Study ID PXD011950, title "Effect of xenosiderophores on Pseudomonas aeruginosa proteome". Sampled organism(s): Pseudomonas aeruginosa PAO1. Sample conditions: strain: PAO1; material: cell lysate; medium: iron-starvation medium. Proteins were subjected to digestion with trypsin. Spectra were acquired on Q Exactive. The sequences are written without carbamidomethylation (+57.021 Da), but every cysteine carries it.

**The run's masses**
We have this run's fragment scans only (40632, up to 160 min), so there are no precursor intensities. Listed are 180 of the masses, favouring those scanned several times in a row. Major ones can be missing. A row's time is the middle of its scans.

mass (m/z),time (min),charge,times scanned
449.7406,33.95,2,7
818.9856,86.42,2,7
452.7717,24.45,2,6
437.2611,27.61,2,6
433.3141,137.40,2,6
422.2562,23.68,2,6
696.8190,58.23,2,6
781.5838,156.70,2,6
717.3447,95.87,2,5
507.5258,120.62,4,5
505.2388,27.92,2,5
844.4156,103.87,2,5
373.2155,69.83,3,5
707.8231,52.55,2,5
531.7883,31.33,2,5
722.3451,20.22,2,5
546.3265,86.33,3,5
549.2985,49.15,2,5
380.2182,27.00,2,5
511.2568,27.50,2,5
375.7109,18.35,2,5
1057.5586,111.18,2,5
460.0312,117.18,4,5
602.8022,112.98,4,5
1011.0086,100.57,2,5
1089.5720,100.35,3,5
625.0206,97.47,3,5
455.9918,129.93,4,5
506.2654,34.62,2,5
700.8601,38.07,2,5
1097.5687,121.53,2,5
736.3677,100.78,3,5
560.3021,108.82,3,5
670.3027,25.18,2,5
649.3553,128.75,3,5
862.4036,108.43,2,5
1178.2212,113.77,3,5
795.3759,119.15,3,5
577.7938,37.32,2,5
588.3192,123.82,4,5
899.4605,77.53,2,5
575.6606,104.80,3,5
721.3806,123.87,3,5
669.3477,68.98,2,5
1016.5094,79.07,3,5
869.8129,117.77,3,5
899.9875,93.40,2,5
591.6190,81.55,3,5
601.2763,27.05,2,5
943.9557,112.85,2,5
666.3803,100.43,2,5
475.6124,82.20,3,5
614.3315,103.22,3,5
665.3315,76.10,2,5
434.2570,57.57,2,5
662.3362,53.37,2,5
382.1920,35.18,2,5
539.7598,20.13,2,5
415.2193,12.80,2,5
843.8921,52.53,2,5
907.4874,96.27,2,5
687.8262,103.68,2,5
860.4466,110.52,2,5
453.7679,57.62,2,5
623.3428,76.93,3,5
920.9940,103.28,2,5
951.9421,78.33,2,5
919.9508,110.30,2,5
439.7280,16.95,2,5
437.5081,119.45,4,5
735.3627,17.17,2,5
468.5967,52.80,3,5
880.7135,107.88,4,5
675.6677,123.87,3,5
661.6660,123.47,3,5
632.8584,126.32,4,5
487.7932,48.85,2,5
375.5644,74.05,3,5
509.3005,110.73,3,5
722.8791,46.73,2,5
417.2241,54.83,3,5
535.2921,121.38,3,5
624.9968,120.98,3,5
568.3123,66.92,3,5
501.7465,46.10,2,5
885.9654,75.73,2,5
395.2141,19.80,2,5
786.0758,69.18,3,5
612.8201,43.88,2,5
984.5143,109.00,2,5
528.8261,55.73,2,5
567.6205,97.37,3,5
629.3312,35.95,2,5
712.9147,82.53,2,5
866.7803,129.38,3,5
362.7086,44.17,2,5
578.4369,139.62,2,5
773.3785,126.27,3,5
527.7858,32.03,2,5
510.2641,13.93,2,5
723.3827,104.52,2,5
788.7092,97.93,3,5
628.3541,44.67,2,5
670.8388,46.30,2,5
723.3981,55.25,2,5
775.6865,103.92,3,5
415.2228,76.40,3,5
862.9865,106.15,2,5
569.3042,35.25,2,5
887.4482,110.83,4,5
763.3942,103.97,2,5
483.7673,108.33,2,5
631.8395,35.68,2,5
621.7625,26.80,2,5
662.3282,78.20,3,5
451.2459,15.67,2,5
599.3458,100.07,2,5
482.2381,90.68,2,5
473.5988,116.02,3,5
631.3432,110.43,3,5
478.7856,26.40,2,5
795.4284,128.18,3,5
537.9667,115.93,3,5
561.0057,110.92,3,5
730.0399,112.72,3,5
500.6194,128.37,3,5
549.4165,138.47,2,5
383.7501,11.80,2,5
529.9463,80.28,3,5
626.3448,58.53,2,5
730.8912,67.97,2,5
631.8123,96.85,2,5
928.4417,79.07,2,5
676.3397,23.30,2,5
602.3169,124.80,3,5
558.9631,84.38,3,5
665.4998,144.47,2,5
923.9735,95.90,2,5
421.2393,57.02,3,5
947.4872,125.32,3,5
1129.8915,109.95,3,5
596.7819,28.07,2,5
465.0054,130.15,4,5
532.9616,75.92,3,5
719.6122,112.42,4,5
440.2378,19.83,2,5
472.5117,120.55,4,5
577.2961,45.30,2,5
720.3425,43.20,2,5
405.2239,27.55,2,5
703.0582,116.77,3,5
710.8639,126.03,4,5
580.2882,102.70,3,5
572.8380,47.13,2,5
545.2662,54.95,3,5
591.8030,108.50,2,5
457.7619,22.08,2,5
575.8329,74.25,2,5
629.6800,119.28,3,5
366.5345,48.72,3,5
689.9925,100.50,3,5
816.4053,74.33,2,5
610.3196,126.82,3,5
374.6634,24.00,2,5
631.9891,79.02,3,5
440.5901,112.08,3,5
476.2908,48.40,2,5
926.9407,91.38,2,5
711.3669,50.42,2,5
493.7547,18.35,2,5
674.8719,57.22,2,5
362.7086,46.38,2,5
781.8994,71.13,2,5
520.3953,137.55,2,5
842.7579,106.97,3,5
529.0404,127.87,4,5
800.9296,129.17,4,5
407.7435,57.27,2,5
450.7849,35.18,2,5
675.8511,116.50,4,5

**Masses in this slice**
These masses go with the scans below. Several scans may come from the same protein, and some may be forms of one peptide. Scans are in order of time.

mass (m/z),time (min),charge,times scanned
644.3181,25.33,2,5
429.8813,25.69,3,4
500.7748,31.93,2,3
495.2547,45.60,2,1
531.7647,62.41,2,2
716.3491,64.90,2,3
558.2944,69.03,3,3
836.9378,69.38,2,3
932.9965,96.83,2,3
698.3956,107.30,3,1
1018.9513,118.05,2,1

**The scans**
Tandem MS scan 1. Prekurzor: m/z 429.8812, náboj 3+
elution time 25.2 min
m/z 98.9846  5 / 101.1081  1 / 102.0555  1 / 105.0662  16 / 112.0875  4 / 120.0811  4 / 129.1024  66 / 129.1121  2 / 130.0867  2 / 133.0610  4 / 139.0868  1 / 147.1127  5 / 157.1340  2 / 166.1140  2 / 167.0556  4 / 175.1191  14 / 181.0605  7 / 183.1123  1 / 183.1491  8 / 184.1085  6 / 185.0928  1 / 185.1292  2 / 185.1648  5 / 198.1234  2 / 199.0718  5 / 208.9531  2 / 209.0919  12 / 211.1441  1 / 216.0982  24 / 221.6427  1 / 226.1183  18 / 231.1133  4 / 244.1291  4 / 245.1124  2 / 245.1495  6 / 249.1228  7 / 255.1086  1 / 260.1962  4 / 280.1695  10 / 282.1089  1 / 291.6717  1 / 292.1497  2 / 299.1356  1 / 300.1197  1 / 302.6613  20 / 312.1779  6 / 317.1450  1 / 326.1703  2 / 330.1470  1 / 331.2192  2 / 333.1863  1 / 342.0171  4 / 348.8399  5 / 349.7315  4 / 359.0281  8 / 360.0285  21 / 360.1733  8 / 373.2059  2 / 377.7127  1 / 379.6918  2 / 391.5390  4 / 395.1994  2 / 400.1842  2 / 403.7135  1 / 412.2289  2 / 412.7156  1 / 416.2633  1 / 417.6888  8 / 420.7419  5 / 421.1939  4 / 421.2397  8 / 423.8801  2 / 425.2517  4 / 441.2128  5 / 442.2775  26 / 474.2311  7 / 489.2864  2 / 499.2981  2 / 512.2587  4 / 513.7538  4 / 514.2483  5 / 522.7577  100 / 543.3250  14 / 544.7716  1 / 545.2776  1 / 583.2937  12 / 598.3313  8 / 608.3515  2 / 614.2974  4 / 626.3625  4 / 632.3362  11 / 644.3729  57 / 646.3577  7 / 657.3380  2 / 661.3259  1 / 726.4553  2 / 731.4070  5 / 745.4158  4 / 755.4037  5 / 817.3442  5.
Assignment: DKPIDDDRGTR (99%)
Peak annotations: {"175.1191": "y1", "333.1863": "y3", "489.2864": "y4", "245.1495": "y4++", "302.6613": "y5++", "360.1733": "y6++", "417.6888": "y7++", "474.2311": "y8++", "522.7577": "y9++", "348.8399": "y9+++", "391.5390": "y10+++", "244.1291": "b2", "817.3442": "y7-NH3", "513.7538": "y9-H2O++", "514.2483": "y9-NH3++", "226.1183": "b2-H2O", "423.8801": "precursor-H2O+++", "326.1703": "int. PID", "101.1081": "immonium K", "112.0875": "immonium R-NH3", "129.1121": "immonium R"}
Likely also present: SQTTPAVR (2+, m/z 430.24): b2 216.0982, b3 317.1450, y4 442.2775, y5 543.3250, y6 644.3729

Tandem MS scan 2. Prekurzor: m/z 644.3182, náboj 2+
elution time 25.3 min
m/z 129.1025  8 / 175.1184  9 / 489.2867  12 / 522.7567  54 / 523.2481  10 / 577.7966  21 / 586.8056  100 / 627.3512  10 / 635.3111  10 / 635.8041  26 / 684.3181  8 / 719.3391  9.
Same neutral mass as scan 1, at another charge and at about the same time. Recurring here: scan 1's y1, y4 and y9++.
Assignment: DKPIDDDRGTR (99%)
Peak annotations: {"175.1184": "y1", "489.2867": "y4", "719.3391": "y6", "522.7567": "y9++", "586.8056": "y10++", "684.3181": "b6", "577.7966": "y10-H2O++", "635.3111": "precursor-H2O++", "635.8041": "precursor-NH3++"}

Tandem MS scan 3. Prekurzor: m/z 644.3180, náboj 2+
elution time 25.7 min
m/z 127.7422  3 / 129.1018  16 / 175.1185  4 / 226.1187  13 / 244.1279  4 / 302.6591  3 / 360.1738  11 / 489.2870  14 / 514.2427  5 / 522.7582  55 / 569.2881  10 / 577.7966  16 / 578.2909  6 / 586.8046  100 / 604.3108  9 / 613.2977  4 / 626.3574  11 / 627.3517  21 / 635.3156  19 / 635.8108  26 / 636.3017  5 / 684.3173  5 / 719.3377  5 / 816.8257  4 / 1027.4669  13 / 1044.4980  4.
Same neutral mass as scan 1, in a different charge state. The peaks in common include that scan's b2, y1, y4, y5++, y6++ and y9++.
Assignment: DKPIDDDRGTR (99%)
Peak annotations: {"175.1185": "y1", "489.2870": "y4", "604.3108": "y5", "302.6591": "y5++", "719.3377": "y6", "360.1738": "y6++", "1044.4980": "y9", "522.7582": "y9++", "586.8046": "y10++", "244.1279": "b2", "569.2881": "b5", "684.3173": "b6", "1027.4669": "y9-NH3", "514.2427": "y9-NH3++", "577.7966": "y10-H2O++", "578.2909": "y10-NH3++", "226.1187": "b2-H2O", "635.3156": "precursor-H2O++", "635.8108": "precursor-NH3++"}

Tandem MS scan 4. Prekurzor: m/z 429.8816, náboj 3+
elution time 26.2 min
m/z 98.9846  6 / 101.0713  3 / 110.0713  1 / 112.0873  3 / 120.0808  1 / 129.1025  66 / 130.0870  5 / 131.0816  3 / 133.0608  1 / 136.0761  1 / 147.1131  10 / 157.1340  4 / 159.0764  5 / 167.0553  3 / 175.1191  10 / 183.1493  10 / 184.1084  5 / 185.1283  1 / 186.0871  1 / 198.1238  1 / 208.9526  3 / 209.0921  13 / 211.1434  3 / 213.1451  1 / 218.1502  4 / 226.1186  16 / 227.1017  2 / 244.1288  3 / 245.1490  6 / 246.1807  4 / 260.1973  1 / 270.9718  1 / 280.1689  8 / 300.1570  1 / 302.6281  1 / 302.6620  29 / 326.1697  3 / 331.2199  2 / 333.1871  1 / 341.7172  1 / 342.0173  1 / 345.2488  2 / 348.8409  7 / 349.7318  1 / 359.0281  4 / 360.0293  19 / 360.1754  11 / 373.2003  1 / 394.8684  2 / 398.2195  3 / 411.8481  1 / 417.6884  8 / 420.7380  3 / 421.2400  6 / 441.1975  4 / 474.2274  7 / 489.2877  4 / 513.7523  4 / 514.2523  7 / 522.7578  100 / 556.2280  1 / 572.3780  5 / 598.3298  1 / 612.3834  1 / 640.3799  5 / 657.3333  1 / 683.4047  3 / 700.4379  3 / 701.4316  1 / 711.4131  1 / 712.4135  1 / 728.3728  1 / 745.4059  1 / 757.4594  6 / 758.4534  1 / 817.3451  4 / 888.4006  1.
The same neutral mass as scan 2, in a different charge state. Recurring here: that scan's y1, y4 and y9++.
Assignment: DKPIDDDRGTR (99%)
Peak annotations: {"175.1191": "y1", "333.1871": "y3", "489.2877": "y4", "245.1490": "y4++", "302.6620": "y5++", "360.1754": "y6++", "417.6884": "y7++", "474.2274": "y8++", "522.7578": "y9++", "348.8409": "y9+++", "244.1288": "b2", "817.3451": "y7-NH3", "513.7523": "y9-H2O++", "226.1186": "b2-H2O", "227.1017": "b2-NH3", "183.1493": "int. PI-CO", "211.1434": "int. PI", "326.1697": "int. PID", "441.1975": "int. PIDD", "556.2280": "int. PIDDD", "112.0873": "immonium R-NH3"}
Likely also present: TGQQVVVK (2+, m/z 429.76): y1 147.1131, b2 159.0764, y2 246.1807, y3 345.2488, y5 572.3780, y6 700.4379, y7 757.4594

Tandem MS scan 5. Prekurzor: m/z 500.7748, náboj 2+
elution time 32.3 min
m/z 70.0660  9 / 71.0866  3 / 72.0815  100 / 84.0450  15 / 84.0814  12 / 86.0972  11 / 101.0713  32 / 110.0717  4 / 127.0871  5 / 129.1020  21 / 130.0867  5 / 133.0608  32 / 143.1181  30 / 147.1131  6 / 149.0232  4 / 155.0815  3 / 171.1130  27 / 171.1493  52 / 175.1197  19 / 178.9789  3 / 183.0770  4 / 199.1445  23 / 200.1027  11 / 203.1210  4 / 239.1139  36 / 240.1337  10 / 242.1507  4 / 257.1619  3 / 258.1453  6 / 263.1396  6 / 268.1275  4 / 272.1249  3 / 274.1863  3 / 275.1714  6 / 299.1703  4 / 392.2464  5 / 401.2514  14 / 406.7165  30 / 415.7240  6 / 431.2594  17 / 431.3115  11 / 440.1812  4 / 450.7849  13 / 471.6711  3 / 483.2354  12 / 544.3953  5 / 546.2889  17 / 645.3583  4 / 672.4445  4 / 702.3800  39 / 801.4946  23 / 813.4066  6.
Assignment: VAQGVDGVQK (99%)
Peak annotations: {"147.1131": "y1", "275.1714": "y2", "431.2594": "y4", "546.2889": "y5", "645.3583": "y6", "702.3800": "y7", "415.7240": "y8++", "171.1130": "b2", "299.1703": "b3", "129.1020": "y1-H2O", "130.0867": "y1-NH3", "257.1619": "y2-H2O", "258.1453": "y2-NH3", "813.4066": "y8-NH3", "406.7165": "y8-H2O++", "143.1181": "a2", "200.1027": "int. AQ", "272.1249": "int. GVD", "72.0815": "immonium V", "84.0450": "immonium Q-NH3", "84.0814": "immonium K-NH3", "101.0713": "immonium Q"}

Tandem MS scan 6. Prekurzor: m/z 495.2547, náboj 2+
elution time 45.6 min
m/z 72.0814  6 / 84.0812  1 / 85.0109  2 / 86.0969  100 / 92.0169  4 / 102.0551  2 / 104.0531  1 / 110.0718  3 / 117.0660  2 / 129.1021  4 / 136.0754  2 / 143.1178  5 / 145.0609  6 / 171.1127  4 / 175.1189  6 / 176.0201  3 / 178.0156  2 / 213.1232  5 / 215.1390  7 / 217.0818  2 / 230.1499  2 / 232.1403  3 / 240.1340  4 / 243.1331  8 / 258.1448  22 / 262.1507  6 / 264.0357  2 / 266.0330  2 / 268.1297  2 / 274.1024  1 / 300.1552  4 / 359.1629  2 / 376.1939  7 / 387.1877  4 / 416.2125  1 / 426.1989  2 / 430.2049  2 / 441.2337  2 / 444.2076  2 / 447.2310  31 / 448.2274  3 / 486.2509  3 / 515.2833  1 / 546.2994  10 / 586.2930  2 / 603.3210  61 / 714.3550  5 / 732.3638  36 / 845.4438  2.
Assignment: SGLEGVANSR (99%)
Peak annotations: {"175.1189": "y1", "262.1507": "y2", "376.1939": "y3", "447.2310": "y4", "546.2994": "y5", "603.3210": "y6", "732.3638": "y7", "845.4438": "y8", "145.0609": "b2", "258.1448": "b3", "387.1877": "b4", "444.2076": "b5", "430.2049": "y4-NH3", "586.2930": "y6-NH3", "714.3550": "y7-H2O", "240.1340": "b3-H2O", "426.1989": "b5-H2O", "117.0660": "a2", "230.1499": "a3", "416.2125": "a5", "486.2509": "precursor-H2O++", "143.1178": "int. GL-CO", "171.1127": "int. GL", "215.1390": "int. LE-CO", "243.1331": "int. LE", "300.1552": "int. GLE", "72.0814": "immonium V", "86.0969": "immonium L/I", "102.0551": "immonium E"}

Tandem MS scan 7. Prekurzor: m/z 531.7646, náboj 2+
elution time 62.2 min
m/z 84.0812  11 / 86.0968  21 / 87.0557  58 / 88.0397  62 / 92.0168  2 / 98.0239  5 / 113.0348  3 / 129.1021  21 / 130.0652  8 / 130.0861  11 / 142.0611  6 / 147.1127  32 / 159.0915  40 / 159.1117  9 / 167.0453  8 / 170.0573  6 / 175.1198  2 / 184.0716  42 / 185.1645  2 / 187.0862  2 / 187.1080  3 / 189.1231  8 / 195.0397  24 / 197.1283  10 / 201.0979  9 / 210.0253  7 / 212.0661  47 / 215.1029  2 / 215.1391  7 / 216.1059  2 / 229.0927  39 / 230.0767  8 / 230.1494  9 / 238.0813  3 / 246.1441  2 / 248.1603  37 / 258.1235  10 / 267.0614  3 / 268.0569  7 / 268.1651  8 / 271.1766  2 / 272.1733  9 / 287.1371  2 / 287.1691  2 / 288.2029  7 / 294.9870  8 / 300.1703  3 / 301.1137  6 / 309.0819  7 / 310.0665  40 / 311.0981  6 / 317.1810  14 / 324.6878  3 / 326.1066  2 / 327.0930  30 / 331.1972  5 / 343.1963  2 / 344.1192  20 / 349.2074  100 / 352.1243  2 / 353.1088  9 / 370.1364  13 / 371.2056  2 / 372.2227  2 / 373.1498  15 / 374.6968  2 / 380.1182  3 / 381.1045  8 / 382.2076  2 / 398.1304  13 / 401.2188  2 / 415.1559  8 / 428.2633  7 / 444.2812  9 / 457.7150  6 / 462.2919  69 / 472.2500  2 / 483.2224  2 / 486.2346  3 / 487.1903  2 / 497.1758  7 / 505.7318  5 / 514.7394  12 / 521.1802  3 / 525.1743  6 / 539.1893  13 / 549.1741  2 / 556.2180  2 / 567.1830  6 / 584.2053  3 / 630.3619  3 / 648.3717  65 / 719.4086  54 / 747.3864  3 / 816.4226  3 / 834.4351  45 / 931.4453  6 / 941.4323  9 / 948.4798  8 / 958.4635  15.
Assignment: NNDAWITTK (99%)
Peak annotations: {"147.1127": "y1", "248.1603": "y2", "349.2074": "y3", "462.2919": "y4", "648.3717": "y5", "324.6878": "y5++", "719.4086": "y6", "834.4351": "y7", "948.4798": "y8", "229.0927": "b2", "344.1192": "b3", "415.1559": "b4", "129.1021": "y1-H2O", "130.0861": "y1-NH3", "230.1494": "y2-H2O", "331.1972": "y3-H2O", "444.2812": "y4-H2O", "630.3619": "y5-H2O", "816.4226": "y7-H2O", "931.4453": "y8-NH3", "212.0661": "b2-NH3", "326.1066": "b3-H2O", "327.0930": "b3-NH3", "398.1304": "b4-NH3", "584.2053": "b5-NH3", "87.0557": "a1", "201.0979": "a2", "197.1283": "int. IT-H2O", "215.1391": "int. IT", "230.0767": "int. ND", "258.1235": "int. AW", "272.1733": "int. WI-CO", "300.1703": "int. WI", "301.1137": "int. NDA", "371.2056": "int. AWI", "373.1498": "int. DAW", "401.2188": "int. WIT", "486.2346": "int. DAWI", "487.1903": "int. NDAW", "84.0812": "immonium K-NH3", "86.0968": "immonium L/I", "88.0397": "immonium D", "159.0915": "immonium W"}

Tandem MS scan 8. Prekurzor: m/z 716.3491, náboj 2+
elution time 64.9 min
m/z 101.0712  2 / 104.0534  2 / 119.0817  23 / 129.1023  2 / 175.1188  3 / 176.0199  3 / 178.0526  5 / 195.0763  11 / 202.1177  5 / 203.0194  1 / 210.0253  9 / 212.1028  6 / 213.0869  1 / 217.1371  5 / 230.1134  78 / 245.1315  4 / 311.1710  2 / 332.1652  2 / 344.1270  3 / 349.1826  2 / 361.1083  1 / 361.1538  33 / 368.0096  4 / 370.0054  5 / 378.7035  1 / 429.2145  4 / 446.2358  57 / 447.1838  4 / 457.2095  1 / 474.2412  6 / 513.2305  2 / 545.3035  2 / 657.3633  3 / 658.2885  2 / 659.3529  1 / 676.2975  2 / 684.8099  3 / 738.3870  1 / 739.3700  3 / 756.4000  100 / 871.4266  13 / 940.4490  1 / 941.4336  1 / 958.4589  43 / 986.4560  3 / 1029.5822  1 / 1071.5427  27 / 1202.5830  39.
Assignment: TQMLSDPNVPSSR (99%)
Peak annotations: {"175.1188": "y1", "349.1826": "y3", "446.2358": "y4", "545.3035": "y5", "659.3529": "y6", "756.4000": "y7", "378.7035": "y7++", "871.4266": "y8", "958.4589": "y9", "1071.5427": "y10", "1202.5830": "y11", "230.1134": "b2", "361.1538": "b3", "474.2412": "b4", "676.2975": "b6", "986.4560": "b9", "738.3870": "y7-H2O", "739.3700": "y7-NH3", "940.4490": "y9-H2O", "941.4336": "y9-NH3", "212.1028": "b2-H2O", "213.0869": "b2-NH3", "344.1270": "b3-NH3", "457.2095": "b4-NH3", "658.2885": "b6-H2O", "202.1177": "a2", "217.1371": "int. ML-CO", "245.1315": "int. ML", "311.1710": "int. PNV", "332.1652": "int. MLS", "101.0712": "immonium Q", "104.0534": "immonium M"}

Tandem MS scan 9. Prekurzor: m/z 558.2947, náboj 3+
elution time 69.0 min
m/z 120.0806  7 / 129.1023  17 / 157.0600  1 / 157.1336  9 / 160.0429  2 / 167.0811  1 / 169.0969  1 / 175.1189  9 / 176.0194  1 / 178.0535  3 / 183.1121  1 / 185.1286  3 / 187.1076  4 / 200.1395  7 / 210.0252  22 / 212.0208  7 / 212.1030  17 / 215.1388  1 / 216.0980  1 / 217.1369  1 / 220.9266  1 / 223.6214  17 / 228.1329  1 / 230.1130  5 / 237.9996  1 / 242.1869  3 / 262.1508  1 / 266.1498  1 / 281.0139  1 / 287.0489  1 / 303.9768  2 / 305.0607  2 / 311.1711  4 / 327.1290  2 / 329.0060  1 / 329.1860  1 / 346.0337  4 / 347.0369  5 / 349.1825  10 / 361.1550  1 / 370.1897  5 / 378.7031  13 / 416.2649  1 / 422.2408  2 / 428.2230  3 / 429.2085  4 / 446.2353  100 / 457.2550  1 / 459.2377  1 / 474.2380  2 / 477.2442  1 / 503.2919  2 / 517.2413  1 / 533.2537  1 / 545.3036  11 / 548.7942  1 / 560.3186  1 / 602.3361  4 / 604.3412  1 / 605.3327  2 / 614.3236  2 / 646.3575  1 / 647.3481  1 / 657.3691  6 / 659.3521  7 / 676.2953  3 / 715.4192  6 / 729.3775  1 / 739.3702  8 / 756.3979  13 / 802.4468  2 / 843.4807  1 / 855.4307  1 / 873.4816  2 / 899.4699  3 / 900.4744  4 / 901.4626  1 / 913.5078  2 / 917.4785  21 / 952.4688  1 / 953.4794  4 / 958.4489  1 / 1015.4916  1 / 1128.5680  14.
Against scan 8, this peptide measures about 241.18 Da heavier. Shared peaks include scan 8's y1, y3, y4, y5, y6, y7, y7++ and y9. Shifted by that mass: that scan's b3 to 602.3361 (b5 here), b4 to 715.4192 (b6 here), b6 to 917.4785 (b8 here).
Assignment: LKTQMLSDPNVPSSR (99%)
Peak annotations: {"175.1189": "y1", "262.1508": "y2", "349.1825": "y3", "446.2353": "y4", "223.6214": "y4++", "545.3036": "y5", "659.3521": "y6", "756.3979": "y7", "378.7031": "y7++", "958.4489": "y9", "242.1869": "b2", "602.3361": "b5", "715.4192": "b6", "802.4468": "b7", "917.4785": "b8", "459.2377": "b8++", "1128.5680": "b10", "614.3236": "b11++", "428.2230": "y4-H2O", "429.2085": "y4-NH3", "739.3702": "y7-NH3", "370.1897": "y7-NH3++", "899.4699": "b8-H2O", "212.1030": "int. PN", "230.1130": "int. TQ", "311.1711": "int. PNV", "327.1290": "int. DPN", "361.1550": "int. TQM", "474.2380": "int. TQML"}

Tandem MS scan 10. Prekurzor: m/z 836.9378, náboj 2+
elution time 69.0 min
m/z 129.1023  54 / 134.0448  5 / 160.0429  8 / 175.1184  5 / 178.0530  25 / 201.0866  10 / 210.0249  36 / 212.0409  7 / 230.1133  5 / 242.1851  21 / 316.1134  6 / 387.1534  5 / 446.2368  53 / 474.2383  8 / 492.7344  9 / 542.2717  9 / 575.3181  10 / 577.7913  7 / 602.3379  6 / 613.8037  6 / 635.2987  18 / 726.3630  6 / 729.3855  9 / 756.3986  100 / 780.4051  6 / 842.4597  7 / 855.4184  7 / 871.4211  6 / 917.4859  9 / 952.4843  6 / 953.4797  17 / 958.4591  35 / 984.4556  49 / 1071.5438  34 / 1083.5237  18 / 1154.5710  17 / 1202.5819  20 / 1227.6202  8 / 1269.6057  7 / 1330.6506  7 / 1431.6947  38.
The same neutral mass as scan 9, at another charge and at about the same time. The peaks in common include that scan's b2, b5, b8, y1, y4, y7 and y9.
Assignment: LKTQMLSDPNVPSSR (99%)
Peak annotations: {"175.1184": "y1", "446.2368": "y4", "756.3986": "y7", "871.4211": "y8", "958.4591": "y9", "1071.5438": "y10", "1202.5819": "y11", "1330.6506": "y12", "1431.6947": "y13", "780.4051": "y14++", "242.1851": "b2", "602.3379": "b5", "917.4859": "b8", "1227.6202": "b11", "230.1133": "int. TQ", "474.2383": "int. TQML"}

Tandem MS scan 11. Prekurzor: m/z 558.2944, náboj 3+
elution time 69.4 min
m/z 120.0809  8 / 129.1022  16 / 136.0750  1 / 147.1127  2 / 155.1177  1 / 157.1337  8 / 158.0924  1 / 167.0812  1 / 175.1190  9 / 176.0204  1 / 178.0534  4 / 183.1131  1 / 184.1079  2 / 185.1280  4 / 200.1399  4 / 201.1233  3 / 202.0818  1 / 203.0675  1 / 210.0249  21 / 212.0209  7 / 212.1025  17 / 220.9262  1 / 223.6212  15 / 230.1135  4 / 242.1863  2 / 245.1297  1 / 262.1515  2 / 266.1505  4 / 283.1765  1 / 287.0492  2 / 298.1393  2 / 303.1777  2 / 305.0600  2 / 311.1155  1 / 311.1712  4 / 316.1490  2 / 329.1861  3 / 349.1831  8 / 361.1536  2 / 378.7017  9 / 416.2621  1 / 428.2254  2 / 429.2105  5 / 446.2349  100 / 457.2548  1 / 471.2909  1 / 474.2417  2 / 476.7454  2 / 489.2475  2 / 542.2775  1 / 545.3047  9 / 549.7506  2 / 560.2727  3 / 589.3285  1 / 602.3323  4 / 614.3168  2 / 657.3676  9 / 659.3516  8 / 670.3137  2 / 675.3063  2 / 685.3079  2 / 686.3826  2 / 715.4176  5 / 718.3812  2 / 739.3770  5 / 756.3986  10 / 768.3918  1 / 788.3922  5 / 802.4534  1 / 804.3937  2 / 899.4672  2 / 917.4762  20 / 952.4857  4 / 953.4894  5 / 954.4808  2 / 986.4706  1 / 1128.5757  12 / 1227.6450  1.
The same neutral mass as scan 10, at another charge and at about the same time. Recurring here: scan 10's b2, b5, b8, b11, y1, y4 and y7.
Assignment: LKTQMLSDPNVPSSR (98%)
Peak annotations: {"175.1190": "y1", "262.1515": "y2", "349.1831": "y3", "446.2349": "y4", "223.6212": "y4++", "545.3047": "y5", "659.3516": "y6", "756.3986": "y7", "378.7017": "y7++", "242.1863": "b2", "471.2909": "b4", "602.3323": "b5", "715.4176": "b6", "802.4534": "b7", "917.4762": "b8", "1128.5757": "b10", "1227.6450": "b11", "614.3168": "b11++", "158.0924": "y1-NH3", "428.2254": "y4-H2O", "429.2105": "y4-NH3", "739.3770": "y7-NH3", "899.4672": "b8-H2O", "183.1131": "int. LS-H2O", "184.1079": "int. PN-CO", "201.1233": "int. LS", "203.0675": "int. SD", "212.1025": "int. PN", "230.1135": "int. TQ", "245.1297": "int. ML", "298.1393": "int. LSD-H2O", "311.1712": "int. PNV", "316.1490": "int. LSD", "361.1536": "int. TQM", "474.2417": "int. TQML", "489.2475": "int. KTQM"}

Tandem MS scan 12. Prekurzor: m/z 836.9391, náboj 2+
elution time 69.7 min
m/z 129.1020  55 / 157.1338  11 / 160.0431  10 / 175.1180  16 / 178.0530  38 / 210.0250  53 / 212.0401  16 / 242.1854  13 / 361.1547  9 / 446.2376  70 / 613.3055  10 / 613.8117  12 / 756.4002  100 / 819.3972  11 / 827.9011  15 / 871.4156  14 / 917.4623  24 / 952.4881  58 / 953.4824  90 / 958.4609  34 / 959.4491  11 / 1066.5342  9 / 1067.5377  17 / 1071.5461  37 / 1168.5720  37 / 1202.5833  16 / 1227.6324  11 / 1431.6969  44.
Same neutral mass as scan 9, in a different charge state. Shared peaks include that scan's b2, b8, y1, y4, y7 and y9.
Assignment: LKTQMLSDPNVPSSR (99%)
Peak annotations: {"175.1180": "y1", "446.2376": "y4", "756.4002": "y7", "871.4156": "y8", "958.4609": "y9", "1071.5461": "y10", "1202.5833": "y11", "1431.6969": "y13", "242.1854": "b2", "917.4623": "b8", "1227.6324": "b11", "361.1547": "int. TQM"}

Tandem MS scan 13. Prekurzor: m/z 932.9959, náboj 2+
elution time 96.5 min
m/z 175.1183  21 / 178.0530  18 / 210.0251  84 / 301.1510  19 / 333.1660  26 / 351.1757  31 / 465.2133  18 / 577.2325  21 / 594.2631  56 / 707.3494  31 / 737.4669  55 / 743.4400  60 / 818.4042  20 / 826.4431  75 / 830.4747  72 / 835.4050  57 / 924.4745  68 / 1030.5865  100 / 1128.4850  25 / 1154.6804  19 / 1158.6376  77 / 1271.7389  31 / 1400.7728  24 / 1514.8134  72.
Assignment: NVHNELQVTSPSSLLAR (99%)
Peak annotations: {"175.1183": "y1", "743.4400": "y7", "830.4747": "y8", "1030.5865": "y10", "1158.6376": "y11", "1271.7389": "y12", "1400.7728": "y13", "1514.8134": "y14", "826.4431": "y15++", "351.1757": "b3", "465.2133": "b4", "594.2631": "b5", "707.3494": "b6", "835.4050": "b7", "333.1660": "b3-H2O", "577.2325": "b5-NH3", "924.4745": "precursor-NH3++"}

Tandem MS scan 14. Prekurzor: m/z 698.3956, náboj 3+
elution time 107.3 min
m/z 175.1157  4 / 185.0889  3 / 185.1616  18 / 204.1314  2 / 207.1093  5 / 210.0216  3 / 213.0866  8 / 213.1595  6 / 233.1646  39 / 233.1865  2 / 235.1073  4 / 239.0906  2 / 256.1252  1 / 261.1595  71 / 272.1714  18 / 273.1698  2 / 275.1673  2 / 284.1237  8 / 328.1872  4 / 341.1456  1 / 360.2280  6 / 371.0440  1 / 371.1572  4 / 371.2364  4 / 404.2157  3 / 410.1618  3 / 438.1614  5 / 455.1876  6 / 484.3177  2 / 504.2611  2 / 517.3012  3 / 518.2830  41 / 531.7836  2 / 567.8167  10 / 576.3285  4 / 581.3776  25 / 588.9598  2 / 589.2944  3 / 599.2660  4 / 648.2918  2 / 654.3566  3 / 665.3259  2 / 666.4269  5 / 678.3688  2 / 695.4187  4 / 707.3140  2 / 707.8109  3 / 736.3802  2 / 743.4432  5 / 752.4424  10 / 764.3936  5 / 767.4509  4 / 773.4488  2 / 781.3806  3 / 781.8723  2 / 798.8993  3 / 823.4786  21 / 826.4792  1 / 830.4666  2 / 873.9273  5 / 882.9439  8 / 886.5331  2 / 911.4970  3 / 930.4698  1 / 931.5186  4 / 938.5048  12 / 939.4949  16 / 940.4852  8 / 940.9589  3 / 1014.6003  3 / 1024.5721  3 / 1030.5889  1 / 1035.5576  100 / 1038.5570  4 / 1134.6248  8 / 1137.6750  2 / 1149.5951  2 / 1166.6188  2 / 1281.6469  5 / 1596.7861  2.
Assignment: VKNVHNELQVTSPSSLLAR as its M+1 isotope (50%)
Peak annotations: {"175.1157": "y1", "743.4432": "y7", "830.4666": "y8", "931.5186": "y9", "1030.5889": "y10", "531.7836": "b9++"}

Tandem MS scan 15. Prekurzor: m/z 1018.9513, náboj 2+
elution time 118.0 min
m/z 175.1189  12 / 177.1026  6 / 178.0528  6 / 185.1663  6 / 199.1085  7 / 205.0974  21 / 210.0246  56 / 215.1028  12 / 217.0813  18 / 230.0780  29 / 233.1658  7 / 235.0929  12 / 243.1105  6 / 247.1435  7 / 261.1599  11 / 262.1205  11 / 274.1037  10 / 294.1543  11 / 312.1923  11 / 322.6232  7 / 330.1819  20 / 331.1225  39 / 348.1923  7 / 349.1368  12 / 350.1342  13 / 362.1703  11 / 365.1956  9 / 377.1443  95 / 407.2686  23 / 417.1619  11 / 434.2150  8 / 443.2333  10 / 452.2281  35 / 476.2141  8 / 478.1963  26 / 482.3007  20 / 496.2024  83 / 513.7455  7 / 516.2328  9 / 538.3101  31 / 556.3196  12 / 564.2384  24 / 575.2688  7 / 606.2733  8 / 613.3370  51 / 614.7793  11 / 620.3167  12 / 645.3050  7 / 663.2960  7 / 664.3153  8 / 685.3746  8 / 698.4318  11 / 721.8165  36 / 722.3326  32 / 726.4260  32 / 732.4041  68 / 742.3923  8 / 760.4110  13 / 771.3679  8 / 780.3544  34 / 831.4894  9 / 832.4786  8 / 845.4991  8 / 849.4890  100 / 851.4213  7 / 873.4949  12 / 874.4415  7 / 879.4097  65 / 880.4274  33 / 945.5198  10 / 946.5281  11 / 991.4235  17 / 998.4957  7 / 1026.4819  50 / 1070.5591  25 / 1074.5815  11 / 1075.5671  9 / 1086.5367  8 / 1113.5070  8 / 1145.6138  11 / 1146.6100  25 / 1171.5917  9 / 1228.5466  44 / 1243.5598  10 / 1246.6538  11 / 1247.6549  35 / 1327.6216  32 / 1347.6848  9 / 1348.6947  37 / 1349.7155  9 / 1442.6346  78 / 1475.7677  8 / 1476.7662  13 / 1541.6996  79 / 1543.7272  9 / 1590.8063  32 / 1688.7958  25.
Assignment: VGHASPACVFSDVDVFGGDT (99%)
Peak annotations: {"235.0929": "y2", "349.1368": "y4", "496.2024": "y5", "294.1543": "b3", "365.1956": "b4", "452.2281": "b5", "620.3167": "b7", "780.3544": "b8", "879.4097": "b9", "1026.4819": "b10", "513.7455": "b10++", "1113.5070": "b11", "1228.5466": "b12", "614.7793": "b12++", "1327.6216": "b13", "664.3153": "b13++", "1442.6346": "b14", "721.8165": "b14++", "1541.6996": "b15", "771.3679": "b15++", "1688.7958": "b16", "217.0813": "y2-H2O", "274.1037": "y3-H2O", "331.1225": "y4-H2O", "478.1963": "y5-H2O", "434.2150": "b5-H2O", "851.4213": "a9", "998.4957": "a10", "230.0780": "int. GGD", "262.1205": "int. FGG", "350.1342": "int. FSD", "362.1703": "int. DVF", "377.1443": "int. FGGD", "417.1619": "int. SDVD", "575.2688": "int. PACVF"}
Likely also present: LFSVNQTTAENVPELFAR (2+, m/z 1018.53): y1 175.1189, b2 261.1599, b3 348.1923, y6 732.4041, y8 945.5198, y11 1246.6538, y12 1347.6848

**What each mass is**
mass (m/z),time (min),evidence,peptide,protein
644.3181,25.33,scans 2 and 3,DKPIDDDRGTR,BON domain-containing protein (Q9HVY9)
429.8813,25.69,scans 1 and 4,DKPIDDDRGTR,BON domain-containing protein (Q9HVY9)
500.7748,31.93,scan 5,VAQGVDGVQK,BON domain-containing protein (Q9HVY9)
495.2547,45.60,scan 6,SGLEGVANSR,TldD/PmbA family protein (Q9I0V4)
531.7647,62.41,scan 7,NNDAWITTK,BON domain-containing protein (Q9HVY9)
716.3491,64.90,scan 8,TQMLSDPNVPSSR,BON domain-containing protein (Q9HVY9)
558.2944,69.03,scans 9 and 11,LKTQMLSDPNVPSSR,BON domain-containing protein (Q9HVY9)
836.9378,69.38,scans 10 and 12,LKTQMLSDPNVPSSR,BON domain-containing protein (Q9HVY9)
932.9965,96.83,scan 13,NVHNELQVTSPSSLLAR,BON domain-containing protein (Q9HVY9)
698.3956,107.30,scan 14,VKNVHNELQVTSPSSLLAR as its M+1 isotope (only a guess),"BON domain-containing protein (Q9HVY9), if the peptide is right"
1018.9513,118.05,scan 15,VGHASPACVFSDVDVFGGDT,TldD/PmbA family protein (Q9I0V4)

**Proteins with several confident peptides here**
- Scans 1, 2, 3, 4, 5, 7, 8, 9, 10, 11, 12 and 13: 6 peptides of BON domain-containing protein (PA4426, Q9HVY9). These scans cover residues 29-39, 107-147 and 174-183 of its 192 residues. Scan 14 may belong here too.
- Scans 6 and 15: 2 peptides of TldD/PmbA family protein (PA2529, Q9I0V4). These scans cover residues 334-343 and 458-477 of its 477 residues.